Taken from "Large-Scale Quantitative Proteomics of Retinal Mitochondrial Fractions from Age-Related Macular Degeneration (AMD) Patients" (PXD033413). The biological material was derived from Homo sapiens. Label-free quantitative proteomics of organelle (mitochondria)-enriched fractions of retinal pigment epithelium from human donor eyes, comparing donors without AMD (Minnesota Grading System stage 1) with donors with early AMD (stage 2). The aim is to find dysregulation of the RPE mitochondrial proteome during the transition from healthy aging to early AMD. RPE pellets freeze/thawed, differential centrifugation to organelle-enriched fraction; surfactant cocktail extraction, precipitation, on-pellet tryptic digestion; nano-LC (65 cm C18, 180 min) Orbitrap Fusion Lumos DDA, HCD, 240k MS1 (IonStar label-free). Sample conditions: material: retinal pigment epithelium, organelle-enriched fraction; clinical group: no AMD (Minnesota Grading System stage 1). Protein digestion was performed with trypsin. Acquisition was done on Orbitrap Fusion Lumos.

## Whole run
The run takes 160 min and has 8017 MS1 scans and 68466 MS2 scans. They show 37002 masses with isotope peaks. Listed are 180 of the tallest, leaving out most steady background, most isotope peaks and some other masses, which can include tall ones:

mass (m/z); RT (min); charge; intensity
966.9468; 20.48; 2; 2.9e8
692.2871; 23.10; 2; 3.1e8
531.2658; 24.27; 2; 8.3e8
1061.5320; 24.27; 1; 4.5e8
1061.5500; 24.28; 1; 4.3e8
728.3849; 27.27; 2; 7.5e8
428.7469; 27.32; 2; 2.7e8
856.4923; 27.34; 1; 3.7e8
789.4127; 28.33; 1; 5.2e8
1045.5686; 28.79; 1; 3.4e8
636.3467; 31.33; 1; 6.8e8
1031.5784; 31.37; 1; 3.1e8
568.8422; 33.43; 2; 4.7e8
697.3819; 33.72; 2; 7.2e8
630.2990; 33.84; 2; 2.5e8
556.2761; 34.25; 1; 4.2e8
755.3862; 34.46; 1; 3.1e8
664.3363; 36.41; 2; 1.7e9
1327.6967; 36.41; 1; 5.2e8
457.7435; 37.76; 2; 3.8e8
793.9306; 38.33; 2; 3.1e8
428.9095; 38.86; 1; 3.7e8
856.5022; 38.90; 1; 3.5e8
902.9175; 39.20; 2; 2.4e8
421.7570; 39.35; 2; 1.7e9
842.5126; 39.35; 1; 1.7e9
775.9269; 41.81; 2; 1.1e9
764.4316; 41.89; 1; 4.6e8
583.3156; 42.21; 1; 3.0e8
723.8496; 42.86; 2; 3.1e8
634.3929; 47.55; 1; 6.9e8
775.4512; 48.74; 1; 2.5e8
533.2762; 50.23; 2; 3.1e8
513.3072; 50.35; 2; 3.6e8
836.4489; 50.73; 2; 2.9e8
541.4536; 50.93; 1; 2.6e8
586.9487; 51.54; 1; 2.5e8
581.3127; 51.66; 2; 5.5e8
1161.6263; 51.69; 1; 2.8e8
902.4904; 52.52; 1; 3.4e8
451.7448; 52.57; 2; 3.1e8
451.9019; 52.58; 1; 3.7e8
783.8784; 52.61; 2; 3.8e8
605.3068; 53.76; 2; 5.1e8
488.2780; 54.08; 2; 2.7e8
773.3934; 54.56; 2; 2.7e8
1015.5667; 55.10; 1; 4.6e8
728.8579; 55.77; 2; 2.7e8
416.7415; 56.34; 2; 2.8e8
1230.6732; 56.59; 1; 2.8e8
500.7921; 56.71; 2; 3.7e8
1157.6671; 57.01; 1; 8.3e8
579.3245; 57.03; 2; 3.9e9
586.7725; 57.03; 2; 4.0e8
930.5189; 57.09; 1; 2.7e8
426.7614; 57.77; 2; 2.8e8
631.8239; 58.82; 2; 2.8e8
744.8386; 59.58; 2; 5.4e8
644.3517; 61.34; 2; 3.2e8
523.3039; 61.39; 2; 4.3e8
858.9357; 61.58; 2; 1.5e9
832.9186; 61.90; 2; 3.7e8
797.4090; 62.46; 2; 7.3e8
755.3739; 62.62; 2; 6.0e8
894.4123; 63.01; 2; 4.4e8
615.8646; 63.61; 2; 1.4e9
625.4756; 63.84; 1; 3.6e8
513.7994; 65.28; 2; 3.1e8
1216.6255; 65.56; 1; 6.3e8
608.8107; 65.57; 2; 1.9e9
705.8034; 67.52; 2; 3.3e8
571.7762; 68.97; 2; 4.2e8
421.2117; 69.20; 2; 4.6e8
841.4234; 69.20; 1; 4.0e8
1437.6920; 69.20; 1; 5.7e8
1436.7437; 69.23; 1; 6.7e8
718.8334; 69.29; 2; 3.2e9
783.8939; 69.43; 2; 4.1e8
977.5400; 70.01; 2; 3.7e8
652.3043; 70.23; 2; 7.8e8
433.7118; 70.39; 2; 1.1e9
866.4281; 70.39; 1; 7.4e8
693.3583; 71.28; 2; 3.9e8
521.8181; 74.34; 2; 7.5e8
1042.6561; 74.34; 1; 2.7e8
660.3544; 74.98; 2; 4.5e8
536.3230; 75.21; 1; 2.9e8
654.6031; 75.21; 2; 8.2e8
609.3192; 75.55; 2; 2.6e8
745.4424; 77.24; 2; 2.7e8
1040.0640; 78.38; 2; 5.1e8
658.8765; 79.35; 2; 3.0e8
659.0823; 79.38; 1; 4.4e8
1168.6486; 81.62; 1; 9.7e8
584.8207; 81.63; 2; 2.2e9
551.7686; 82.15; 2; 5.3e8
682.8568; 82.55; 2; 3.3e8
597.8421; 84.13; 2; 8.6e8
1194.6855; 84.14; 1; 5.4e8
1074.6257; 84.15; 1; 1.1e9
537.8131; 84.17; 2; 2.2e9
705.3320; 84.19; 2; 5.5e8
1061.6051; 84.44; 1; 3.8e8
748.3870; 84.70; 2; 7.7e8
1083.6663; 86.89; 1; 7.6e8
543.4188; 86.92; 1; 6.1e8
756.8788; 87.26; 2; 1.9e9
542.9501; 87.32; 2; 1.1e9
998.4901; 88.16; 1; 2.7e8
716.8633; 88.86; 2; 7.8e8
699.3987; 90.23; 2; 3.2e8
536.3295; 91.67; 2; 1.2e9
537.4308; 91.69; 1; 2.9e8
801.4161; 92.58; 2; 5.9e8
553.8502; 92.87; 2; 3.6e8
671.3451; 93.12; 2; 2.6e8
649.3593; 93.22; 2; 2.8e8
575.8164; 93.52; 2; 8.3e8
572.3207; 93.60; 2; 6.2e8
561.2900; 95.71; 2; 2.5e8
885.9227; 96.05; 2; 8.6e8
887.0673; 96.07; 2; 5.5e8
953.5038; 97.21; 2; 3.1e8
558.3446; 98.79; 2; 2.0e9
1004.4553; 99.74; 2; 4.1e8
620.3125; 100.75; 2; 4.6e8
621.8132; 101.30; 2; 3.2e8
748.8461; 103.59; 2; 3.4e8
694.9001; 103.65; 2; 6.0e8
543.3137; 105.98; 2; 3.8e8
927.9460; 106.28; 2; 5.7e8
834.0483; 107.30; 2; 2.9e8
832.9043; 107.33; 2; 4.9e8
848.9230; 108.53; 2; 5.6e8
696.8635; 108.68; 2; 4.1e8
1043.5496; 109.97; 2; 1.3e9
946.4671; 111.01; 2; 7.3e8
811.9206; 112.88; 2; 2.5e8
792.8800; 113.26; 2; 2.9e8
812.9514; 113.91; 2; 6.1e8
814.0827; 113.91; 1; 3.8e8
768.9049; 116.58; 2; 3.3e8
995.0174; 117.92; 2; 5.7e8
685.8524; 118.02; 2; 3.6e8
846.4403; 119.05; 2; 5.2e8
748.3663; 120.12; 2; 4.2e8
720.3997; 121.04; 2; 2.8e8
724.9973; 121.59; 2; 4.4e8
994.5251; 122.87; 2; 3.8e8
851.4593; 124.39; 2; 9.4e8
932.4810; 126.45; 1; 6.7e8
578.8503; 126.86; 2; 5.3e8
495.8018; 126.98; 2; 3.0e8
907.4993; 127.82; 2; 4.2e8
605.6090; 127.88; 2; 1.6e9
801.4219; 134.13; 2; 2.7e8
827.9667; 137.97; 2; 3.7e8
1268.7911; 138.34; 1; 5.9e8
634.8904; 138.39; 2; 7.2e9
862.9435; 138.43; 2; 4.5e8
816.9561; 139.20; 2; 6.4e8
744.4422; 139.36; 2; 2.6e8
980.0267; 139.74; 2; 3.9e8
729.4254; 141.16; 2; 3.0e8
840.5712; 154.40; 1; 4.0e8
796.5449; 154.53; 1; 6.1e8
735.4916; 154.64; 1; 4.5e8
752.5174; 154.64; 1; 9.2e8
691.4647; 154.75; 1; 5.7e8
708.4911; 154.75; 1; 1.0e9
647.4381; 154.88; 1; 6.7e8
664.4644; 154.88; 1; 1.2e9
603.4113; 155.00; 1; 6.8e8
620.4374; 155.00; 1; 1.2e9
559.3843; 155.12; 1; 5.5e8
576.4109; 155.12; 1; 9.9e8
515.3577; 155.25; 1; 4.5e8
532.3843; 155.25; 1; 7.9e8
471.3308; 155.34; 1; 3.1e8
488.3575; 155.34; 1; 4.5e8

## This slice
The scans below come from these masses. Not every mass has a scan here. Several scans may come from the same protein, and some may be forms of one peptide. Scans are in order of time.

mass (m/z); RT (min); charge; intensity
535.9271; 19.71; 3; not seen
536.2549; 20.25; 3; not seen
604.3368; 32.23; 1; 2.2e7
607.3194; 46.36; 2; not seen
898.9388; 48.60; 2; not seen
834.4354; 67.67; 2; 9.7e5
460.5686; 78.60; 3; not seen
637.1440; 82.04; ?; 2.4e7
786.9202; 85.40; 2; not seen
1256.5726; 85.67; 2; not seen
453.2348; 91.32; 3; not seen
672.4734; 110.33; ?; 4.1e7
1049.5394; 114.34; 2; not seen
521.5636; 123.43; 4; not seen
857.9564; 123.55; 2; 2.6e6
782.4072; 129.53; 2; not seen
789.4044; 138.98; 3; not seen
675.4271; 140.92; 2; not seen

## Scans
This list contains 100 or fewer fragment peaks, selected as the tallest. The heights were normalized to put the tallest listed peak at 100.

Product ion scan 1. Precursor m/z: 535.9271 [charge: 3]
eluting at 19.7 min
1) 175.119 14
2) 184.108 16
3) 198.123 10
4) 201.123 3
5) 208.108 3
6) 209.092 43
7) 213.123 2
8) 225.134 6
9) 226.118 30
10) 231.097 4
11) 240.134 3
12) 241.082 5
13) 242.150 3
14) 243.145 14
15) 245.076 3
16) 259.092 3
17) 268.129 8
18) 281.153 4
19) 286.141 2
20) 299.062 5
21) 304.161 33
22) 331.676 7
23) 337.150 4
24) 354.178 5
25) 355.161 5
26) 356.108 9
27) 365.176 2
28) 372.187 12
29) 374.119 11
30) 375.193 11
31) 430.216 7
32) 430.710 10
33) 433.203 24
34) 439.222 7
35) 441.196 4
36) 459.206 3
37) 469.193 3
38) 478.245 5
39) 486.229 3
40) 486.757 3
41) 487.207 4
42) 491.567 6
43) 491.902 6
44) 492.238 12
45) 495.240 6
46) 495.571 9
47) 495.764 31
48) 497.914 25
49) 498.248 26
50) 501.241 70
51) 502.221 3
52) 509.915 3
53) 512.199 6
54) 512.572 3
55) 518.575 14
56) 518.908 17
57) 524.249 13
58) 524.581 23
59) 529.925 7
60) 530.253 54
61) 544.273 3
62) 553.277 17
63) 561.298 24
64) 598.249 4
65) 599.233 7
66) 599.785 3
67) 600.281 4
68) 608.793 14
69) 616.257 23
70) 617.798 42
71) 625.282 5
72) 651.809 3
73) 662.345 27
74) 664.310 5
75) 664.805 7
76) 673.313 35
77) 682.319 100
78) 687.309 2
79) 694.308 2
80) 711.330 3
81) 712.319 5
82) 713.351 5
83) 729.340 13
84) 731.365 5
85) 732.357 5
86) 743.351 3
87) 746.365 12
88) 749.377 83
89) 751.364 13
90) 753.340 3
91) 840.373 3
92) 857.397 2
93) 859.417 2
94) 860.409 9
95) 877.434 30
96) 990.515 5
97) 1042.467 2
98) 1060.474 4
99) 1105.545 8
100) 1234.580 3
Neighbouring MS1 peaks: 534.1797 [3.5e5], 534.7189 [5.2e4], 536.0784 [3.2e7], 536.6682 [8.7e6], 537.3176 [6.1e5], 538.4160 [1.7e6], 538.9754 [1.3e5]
Peptide matches:
1) NKEEDLQSTKEER: 99%
Protein: Endoplasmic reticulum lectin 1 (ERLEC1, Q96DZ1)
Ion assignments:
mz,ion
175.119,y1
225.134,b2-H2O
226.118,b2-NH3
231.097,EE-CO internal
241.082,EE-H2O internal
242.150,LQ internal
243.145,b2
245.076,ED internal
259.092,EE internal
281.153,y4²⁺
304.161,y2
331.676,y5²⁺
354.178,b3-H2O
355.161,b3-NH3
356.108,EED-H2O internal
365.176,b6²⁺
372.187,b3
374.119,EED internal
375.193,y6²⁺
430.216,y7-H2O²⁺
430.710,y7-NH3²⁺
433.203,y3
439.222,y7²⁺
486.757,y8-H2O²⁺
495.764,y8²⁺
497.914,y12³⁺
498.248,y12³⁺ iso1
529.925,precursor-H2O³⁺
530.253,precursor-NH3³⁺
544.273,y4-NH3
553.277,y9²⁺
561.298,y4
598.249,b5-H2O
599.233,b5-NH3
608.793,y10-H2O²⁺
616.257,b5
617.798,y10²⁺
651.809,b11²⁺
662.345,y5
673.313,y11-H2O²⁺
682.319,y11²⁺
711.330,b6-H2O
712.319,b6-NH3
729.340,b6
731.365,y6-H2O
732.357,y6-NH3
746.365,y12²⁺
749.377,y6
840.373,b7-NH3
857.397,b7
860.409,y7-NH3
877.434,y7
990.515,y8
1105.545,y9
1234.580,y10

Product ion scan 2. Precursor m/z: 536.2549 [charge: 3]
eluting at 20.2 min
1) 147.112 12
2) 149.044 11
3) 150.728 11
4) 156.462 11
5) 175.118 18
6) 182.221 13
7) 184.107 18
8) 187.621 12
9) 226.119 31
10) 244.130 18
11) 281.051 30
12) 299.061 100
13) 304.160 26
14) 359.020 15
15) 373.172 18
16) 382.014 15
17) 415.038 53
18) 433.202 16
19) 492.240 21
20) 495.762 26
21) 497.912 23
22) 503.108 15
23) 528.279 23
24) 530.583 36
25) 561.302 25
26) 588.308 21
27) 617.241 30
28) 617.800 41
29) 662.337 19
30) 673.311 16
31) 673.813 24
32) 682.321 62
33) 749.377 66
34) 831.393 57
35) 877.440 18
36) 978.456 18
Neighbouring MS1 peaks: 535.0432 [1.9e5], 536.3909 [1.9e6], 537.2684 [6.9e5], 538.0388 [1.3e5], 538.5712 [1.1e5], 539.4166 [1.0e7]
Against scan 1, the neutral mass is about 0.98 Da heavier. Recurring here: that scan's y4, y5, y6, y7, y8²⁺, y10²⁺, y11²⁺ and y12³⁺. Moved by the same mass: that scan's b2 to 244.130, b3 to 373.172, b5 to 617.241.
Peptide matches:
1) N[Deamidated]KEEDLQSTKEER: 98%
Protein: Endoplasmic reticulum lectin 1 (ERLEC1, Q96DZ1)
Ion assignments:
mz,ion
175.118,y1
226.119,b2-H2O
244.130,b2
304.160,y2
373.172,b3
433.202,y3
495.762,y8²⁺
497.912,y12³⁺
530.583,precursor-NH3³⁺
561.302,y4
617.241,b5
617.800,y10²⁺
662.337,y5
673.311,y11-H2O²⁺
673.813,y11-NH3²⁺
682.321,y11²⁺
749.377,y6
877.440,y7

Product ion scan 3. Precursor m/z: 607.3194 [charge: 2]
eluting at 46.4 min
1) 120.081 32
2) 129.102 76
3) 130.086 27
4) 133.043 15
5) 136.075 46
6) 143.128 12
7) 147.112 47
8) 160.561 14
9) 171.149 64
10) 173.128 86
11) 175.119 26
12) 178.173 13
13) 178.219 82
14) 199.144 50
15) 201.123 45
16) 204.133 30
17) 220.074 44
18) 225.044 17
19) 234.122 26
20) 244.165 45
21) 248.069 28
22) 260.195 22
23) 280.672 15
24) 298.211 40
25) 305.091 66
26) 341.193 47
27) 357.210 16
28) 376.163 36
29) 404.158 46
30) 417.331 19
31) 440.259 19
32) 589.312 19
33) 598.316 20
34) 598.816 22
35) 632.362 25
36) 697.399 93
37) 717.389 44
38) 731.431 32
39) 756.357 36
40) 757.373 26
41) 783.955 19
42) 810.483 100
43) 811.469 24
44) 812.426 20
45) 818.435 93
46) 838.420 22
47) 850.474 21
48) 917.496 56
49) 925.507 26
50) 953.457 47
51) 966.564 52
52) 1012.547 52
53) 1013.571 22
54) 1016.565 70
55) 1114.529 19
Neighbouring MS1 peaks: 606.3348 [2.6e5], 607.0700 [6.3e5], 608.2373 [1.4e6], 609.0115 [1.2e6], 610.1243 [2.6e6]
Peptide matches:
1) C[Carbamidomethyl]SGVLGTVVHGK: 99%
Protein: Mitochondrial carrier homolog 2 (MTCH2, Q9Y6C9)
Ion assignments:
mz,ion
129.102,y1-H2O
130.086,y1-NH3
133.043,a1
147.112,y1
204.133,y2
220.074,a2
248.069,b2
305.091,b3
341.193,y3
357.210,SGVL internal
376.163,a4
404.158,b4
440.259,y4
598.316,precursor-H2O²⁺
598.816,precursor-H2O²⁺ iso1
697.399,y7
810.483,y8
966.564,y10

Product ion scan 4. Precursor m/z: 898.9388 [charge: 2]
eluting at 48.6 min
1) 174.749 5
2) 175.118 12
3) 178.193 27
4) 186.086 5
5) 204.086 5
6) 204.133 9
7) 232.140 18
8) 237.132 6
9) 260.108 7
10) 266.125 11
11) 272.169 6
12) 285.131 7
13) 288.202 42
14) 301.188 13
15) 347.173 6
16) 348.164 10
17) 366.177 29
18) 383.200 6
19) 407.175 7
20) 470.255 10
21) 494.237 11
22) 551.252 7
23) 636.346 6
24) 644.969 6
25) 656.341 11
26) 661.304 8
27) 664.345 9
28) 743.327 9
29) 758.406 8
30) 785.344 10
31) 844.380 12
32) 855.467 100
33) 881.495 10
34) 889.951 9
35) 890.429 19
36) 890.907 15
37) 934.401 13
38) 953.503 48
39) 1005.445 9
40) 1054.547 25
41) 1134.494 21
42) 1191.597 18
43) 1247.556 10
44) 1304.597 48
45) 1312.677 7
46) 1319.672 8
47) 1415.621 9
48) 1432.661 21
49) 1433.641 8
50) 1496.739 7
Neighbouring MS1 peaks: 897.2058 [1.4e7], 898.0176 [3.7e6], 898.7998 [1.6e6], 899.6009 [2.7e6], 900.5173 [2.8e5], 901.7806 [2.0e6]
Peptide matches:
1) VC[Carbamidomethyl]FAQHTPSLPAESPR: 99%
Protein: H(+)/Cl(-) exchange transporter 3 (CLCN3, P51790)
Ion assignments:
mz,ion
175.118,y1
260.108,b2
272.169,y2
347.173,FAQ internal
407.175,b3
656.341,y6
743.327,b6
844.380,b7
889.951,precursor-H2O²⁺
890.429,precursor-NH3²⁺
953.503,y9
1054.547,y10
1191.597,y11
1319.672,y12

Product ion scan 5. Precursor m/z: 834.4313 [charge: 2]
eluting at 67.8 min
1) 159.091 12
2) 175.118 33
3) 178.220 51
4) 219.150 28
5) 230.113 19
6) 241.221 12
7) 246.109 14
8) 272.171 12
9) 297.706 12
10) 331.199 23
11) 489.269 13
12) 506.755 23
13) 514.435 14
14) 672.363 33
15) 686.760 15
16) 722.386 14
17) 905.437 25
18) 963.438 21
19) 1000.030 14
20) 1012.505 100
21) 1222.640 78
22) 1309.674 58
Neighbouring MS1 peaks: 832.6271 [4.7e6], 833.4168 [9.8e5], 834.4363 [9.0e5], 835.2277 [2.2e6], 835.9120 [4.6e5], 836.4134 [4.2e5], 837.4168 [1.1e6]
Peptide matches:
1) TSGISPLPQDGELTPR: 90%
Protein: E3 ubiquitin-protein ligase RNF130 (RNF130, Q86XS8)
Ion assignments:
mz,ion
175.118,y1
246.109,b3
272.171,y2
506.755,y9²⁺
672.363,y6
1012.505,y9
1222.640,y11
1309.674,y12

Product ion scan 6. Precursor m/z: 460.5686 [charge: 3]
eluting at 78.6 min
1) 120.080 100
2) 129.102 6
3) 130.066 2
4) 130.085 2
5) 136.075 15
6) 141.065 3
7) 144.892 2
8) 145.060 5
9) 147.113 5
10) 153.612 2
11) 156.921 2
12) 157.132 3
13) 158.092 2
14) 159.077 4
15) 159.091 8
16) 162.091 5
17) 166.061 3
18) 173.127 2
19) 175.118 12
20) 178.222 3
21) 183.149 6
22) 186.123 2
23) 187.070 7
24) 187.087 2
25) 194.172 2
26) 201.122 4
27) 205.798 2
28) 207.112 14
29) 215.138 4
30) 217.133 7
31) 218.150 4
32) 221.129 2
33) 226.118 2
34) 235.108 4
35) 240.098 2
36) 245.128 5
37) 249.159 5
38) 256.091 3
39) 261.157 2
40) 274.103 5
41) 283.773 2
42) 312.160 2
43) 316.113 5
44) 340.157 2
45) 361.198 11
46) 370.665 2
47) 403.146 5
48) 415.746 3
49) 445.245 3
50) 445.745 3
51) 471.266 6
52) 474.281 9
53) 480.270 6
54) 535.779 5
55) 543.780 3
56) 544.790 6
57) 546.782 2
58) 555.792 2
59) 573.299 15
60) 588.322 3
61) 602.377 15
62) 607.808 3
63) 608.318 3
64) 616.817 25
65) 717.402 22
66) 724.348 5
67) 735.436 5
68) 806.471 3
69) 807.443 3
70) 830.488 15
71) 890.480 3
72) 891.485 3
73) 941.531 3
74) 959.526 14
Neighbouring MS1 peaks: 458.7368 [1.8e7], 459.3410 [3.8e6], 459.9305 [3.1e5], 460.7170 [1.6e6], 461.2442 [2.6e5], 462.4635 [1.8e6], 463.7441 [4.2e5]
Peptide matches:
1) FSGEELDKLWR: 99%
Protein: Alpha-2-macroglobulin receptor-associated protein (LRPAP1, P30533)
Ion assignments:
mz,ion
120.080,immonium F
145.060,SG internal
158.092,y1-NH3
159.077,GE-CO internal
159.091,immonium W
175.118,y1
187.070,GE internal
207.112,a2
235.108,b2
256.091,SGE-H2O internal
274.103,SGE internal
316.113,GEE internal
361.198,y2
403.146,SGEE internal
415.746,y6²⁺
471.266,y7-H2O²⁺
474.281,y3
480.270,y7²⁺
535.779,y8-H2O²⁺
544.790,y8²⁺
573.299,y9²⁺
602.377,y4
607.808,y10-H2O²⁺
616.817,y10²⁺
717.402,y5
830.488,y6
959.526,y7

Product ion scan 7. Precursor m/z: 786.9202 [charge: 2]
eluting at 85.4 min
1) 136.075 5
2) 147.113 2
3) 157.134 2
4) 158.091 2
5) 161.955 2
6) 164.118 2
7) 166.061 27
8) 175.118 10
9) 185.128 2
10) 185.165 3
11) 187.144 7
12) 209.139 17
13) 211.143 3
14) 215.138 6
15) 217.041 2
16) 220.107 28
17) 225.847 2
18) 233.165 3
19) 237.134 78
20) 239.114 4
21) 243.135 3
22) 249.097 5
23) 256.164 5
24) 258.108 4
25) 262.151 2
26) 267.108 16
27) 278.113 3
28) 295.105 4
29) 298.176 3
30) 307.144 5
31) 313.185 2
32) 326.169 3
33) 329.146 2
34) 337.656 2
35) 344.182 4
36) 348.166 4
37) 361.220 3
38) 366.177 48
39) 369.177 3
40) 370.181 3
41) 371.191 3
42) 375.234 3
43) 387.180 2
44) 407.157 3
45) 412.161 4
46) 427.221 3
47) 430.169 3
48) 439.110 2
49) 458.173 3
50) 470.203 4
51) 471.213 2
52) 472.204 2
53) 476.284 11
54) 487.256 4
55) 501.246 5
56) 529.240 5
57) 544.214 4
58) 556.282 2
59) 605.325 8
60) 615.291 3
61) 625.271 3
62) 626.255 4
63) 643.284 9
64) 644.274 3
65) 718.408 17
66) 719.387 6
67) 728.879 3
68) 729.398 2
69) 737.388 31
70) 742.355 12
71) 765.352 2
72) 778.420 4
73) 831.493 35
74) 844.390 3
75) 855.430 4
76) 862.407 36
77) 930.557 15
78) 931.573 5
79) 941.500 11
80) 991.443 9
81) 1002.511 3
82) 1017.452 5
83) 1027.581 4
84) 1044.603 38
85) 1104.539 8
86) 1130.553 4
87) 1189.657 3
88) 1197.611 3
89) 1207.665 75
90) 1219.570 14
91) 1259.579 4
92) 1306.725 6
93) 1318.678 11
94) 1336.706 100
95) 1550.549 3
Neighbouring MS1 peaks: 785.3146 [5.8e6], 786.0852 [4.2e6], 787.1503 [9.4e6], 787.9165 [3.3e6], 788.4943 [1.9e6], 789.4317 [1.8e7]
Peptide matches:
1) VHEYNVLLETLSR: 99%
Protein: Alpha-2-macroglobulin receptor-associated protein (LRPAP1, P30533)
Ion assignments:
mz,ion
136.075,immonium Y
158.091,y1-NH3
175.118,y1
187.144,TL-CO internal
209.139,a2
215.138,TL internal
237.134,b2
239.114,HE-CO internal
243.135,LE internal
249.097,HE-H2O internal
262.151,y2
267.108,HE internal
278.113,YN internal
326.169,LET-H2O internal
344.182,LET internal
348.166,b3-H2O
366.177,b3
375.234,y3
407.157,EYN internal
412.161,HEY-H2O internal
430.169,HEY internal
476.284,y4
501.246,a4
529.240,b4
544.214,HEYN internal
605.325,y5
615.291,a5
625.271,b5-H2O
626.255,b5-NH3
643.284,b5
718.408,y6
728.879,y12-NH3²⁺
737.388,y12²⁺
742.355,b6
831.493,y7
855.430,b7
930.557,y8
1027.581,y9-NH3
1044.603,y9
1189.657,y10-H2O
1207.665,y10
1336.706,y11
Probable co-eluting peptide: AALVDLEPGTMDSVR, charge 2, m/z 787.40; its peaks: b3 256.164, y3 361.220, y7 765.352, y8 862.407, y9 991.443, y10 1104.539

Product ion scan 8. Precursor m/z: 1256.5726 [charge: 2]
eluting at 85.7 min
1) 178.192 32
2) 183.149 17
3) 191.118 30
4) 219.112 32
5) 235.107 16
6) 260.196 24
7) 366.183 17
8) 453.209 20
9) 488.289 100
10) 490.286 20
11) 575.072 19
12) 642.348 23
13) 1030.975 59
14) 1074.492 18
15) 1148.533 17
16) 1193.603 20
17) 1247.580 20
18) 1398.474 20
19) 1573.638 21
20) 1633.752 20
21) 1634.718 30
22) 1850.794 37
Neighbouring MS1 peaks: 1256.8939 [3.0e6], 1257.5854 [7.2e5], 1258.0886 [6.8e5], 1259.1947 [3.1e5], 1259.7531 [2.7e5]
Peptide matches:
1) FAFSPLSEEEEEDEQKEPMLK: 90%
Protein: Transmembrane protein 87A (TMEM87A, Q8NBN3)
Ion assignments:
mz,ion
191.118,a2
219.112,b2
235.107,FS internal
260.196,y2
366.183,b3
453.209,b4
488.289,y4
1247.580,precursor-H2O²⁺
1633.752,y13

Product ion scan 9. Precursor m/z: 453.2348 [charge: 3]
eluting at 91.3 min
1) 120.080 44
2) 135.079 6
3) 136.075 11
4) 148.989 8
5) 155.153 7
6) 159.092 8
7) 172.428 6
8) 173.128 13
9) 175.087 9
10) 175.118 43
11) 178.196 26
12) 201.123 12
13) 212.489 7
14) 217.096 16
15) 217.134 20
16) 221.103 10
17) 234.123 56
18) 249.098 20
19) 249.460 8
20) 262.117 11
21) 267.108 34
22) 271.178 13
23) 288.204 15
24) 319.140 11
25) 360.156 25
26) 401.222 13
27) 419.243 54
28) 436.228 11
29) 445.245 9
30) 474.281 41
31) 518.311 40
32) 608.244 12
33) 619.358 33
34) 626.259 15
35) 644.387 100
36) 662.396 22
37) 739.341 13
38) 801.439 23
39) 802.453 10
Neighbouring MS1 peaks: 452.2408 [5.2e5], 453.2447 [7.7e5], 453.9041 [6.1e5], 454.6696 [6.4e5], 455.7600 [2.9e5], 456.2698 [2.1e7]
Peptide matches:
1) EHPFDITVMIR: 99%
Protein: Protein GPR108 (GPR108, Q9NPR9)
Ion assignments:
mz,ion
120.080,immonium F
173.128,TV-CO internal
175.118,y1
201.123,TV internal
249.098,b2-H2O
267.108,b2
271.178,y2-NH3
288.204,y2
360.156,PFD internal
419.243,y3
445.245,ITVM internal
518.311,y4
608.244,b5-H2O
619.358,y5
626.259,b5
739.341,b6

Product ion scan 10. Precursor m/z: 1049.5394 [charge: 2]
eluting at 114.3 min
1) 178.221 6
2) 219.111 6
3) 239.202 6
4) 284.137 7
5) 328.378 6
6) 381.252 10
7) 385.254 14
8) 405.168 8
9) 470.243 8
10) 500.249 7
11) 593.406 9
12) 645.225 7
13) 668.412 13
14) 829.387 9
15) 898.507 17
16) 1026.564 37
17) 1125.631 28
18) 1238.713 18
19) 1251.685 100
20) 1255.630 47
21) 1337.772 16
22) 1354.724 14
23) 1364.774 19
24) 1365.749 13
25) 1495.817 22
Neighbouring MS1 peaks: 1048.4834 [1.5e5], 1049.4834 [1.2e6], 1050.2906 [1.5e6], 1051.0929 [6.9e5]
Peptide matches:
1) GASGSGSVMLPAGMINPSVPIR: 90%
Protein: Neurobeachin (NBEA, Q8NFP9)
Ion assignments:
mz,ion
385.254,y3
470.243,PAGMI internal
668.412,y6
829.387,b10-H2O
1026.564,y9
1251.685,y12
1364.774,y13
1495.817,y14

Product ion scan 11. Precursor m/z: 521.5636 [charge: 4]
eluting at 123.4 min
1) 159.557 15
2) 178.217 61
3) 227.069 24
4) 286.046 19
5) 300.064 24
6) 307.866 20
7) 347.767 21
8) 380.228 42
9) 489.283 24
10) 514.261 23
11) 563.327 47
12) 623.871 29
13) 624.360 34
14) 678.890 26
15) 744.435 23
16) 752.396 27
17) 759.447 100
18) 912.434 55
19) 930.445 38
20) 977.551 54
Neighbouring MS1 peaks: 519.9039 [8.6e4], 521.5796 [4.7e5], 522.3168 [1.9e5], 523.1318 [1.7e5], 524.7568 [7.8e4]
Peptide matches:
1) GVVNLLLQGLVPKPHLETR: 60%
Protein: Sorting nexin-19 (SNX19, Q92543), if the peptide is right
Ion assignments:
mz,ion
489.283,y8²⁺
623.871,y11²⁺
678.890,y12-H2O²⁺
744.435,y13²⁺
752.396,y6
977.551,y8

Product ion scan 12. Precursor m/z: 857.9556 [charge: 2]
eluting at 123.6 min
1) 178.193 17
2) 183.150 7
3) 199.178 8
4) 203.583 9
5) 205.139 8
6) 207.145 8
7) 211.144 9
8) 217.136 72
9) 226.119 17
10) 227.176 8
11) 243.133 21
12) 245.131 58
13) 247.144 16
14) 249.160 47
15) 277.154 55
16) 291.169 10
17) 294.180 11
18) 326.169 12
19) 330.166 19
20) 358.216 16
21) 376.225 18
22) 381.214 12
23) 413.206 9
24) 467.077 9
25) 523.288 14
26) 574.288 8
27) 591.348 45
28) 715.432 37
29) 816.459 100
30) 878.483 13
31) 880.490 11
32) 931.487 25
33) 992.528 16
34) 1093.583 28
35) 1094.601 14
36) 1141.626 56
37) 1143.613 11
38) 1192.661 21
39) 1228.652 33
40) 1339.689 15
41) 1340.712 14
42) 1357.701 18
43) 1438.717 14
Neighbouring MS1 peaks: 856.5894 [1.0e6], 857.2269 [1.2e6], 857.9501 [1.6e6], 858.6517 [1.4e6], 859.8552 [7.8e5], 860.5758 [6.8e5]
Peptide matches:
1) MLLESPIDPQPLSFK: 99%
Protein: Adipocyte plasma membrane-associated protein (APMAP, Q9HDC9)
Ion assignments:
mz,ion
183.150,PI-CO internal
199.178,LL-CO internal
211.144,PI internal
217.136,a2
226.119,PQ internal
227.176,LL internal
243.133,LE internal
245.131,b2
277.154,y2-NH3
294.180,y2
326.169,PID internal
330.166,LES internal
358.216,b3
381.214,y3
523.288,PQPLS internal
574.288,b5
591.348,y5
816.459,y7
931.487,y8
1141.626,y10
1228.652,y11
1339.689,y12-H2O
1357.701,y12

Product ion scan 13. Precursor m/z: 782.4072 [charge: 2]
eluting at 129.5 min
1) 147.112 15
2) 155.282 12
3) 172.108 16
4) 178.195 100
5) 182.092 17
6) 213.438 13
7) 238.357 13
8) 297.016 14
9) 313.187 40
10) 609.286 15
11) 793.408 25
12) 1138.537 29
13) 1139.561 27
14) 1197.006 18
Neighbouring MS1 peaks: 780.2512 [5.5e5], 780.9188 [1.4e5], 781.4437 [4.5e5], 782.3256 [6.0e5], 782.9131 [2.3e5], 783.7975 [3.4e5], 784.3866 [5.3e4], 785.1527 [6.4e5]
Peptide matches:
1) QAIIDMVLATEMTK: 90%
Protein: High affinity cAMP-specific and IBMX-insensitive 3',5'-cyclic phosphodiesterase 8B (PDE8B, O95263)
Ion assignments:
mz,ion
147.112,y1
172.108,a2
182.092,b2-H2O
313.187,b3
609.286,y5
793.408,y7
1138.537,y10

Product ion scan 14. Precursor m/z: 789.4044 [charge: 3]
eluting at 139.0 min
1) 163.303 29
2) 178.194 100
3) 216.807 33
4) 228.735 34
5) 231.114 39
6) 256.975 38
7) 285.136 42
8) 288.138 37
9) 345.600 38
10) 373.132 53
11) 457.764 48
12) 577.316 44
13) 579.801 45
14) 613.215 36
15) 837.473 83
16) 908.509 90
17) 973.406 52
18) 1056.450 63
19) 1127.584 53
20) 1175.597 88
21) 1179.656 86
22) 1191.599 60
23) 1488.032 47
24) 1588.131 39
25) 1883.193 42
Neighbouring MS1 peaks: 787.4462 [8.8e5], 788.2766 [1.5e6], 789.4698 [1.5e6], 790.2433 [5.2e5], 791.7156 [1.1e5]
Peptide matches:
1) FHNIMSNETIGTLAFLTSEIK: 90%
Protein: Ubiquitin conjugation factor E4 A (UBE4A, Q14139)
Ion assignments:
mz,ion
285.136,b2
577.316,y5
837.473,y7
908.509,y8
973.406,b8
1056.450,b9-H2O
1179.656,y11

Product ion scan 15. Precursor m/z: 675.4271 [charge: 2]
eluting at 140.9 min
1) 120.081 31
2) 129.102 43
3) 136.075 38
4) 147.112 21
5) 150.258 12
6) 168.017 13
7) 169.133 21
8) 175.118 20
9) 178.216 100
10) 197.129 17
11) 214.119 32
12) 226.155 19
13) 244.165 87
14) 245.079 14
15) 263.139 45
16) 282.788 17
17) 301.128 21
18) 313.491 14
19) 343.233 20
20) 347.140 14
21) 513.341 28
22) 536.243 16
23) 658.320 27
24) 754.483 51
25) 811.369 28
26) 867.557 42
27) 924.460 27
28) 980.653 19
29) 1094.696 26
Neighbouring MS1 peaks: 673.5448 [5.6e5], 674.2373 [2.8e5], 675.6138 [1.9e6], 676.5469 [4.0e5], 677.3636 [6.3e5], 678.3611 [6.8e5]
Peptide matches:
1) GVVNLLLQGLVPK: 99%
Protein: Sorting nexin-19 (SNX19, Q92543)
Ion assignments:
mz,ion
129.102,a2
147.112,y1
226.155,y2-H2O
244.165,y2
343.233,y3
513.341,y5
754.483,y7
867.557,y8
980.653,y9
1094.696,y10

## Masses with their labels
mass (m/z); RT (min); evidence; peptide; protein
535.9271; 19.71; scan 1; NKEEDLQSTKEER; ERLEC1
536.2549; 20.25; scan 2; N[Deamidated]KEEDLQSTKEER; ERLEC1
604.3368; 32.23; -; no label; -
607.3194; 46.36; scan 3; C[Carbamidomethyl]SGVLGTVVHGK; MTCH2
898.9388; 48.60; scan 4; VC[Carbamidomethyl]FAQHTPSLPAESPR; CLCN3
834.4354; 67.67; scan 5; TSGISPLPQDGELTPR; RNF130
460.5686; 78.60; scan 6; FSGEELDKLWR; LRPAP1
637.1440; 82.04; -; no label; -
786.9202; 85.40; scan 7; VHEYNVLLETLSR; LRPAP1
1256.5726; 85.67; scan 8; FAFSPLSEEEEEDEQKEPMLK; TMEM87A
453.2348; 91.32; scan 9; EHPFDITVMIR; GPR108
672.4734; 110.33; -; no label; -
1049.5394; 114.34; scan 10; GASGSGSVMLPAGMINPSVPIR; NBEA
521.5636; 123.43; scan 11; GVVNLLLQGLVPKPHLETR (uncertain); SNX19, if the peptide is right
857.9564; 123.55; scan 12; MLLESPIDPQPLSFK; APMAP
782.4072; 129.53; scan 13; QAIIDMVLATEMTK; PDE8B
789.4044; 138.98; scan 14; FHNIMSNETIGTLAFLTSEIK; UBE4A
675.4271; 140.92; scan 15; GVVNLLLQGLVPK; SNX19

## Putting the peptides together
- Scans 6 and 7: 2 peptides of Alpha-2-macroglobulin receptor-associated protein (LRPAP1, P30533). These scans cover residues 164-174 and 183-195 of its 357 residues.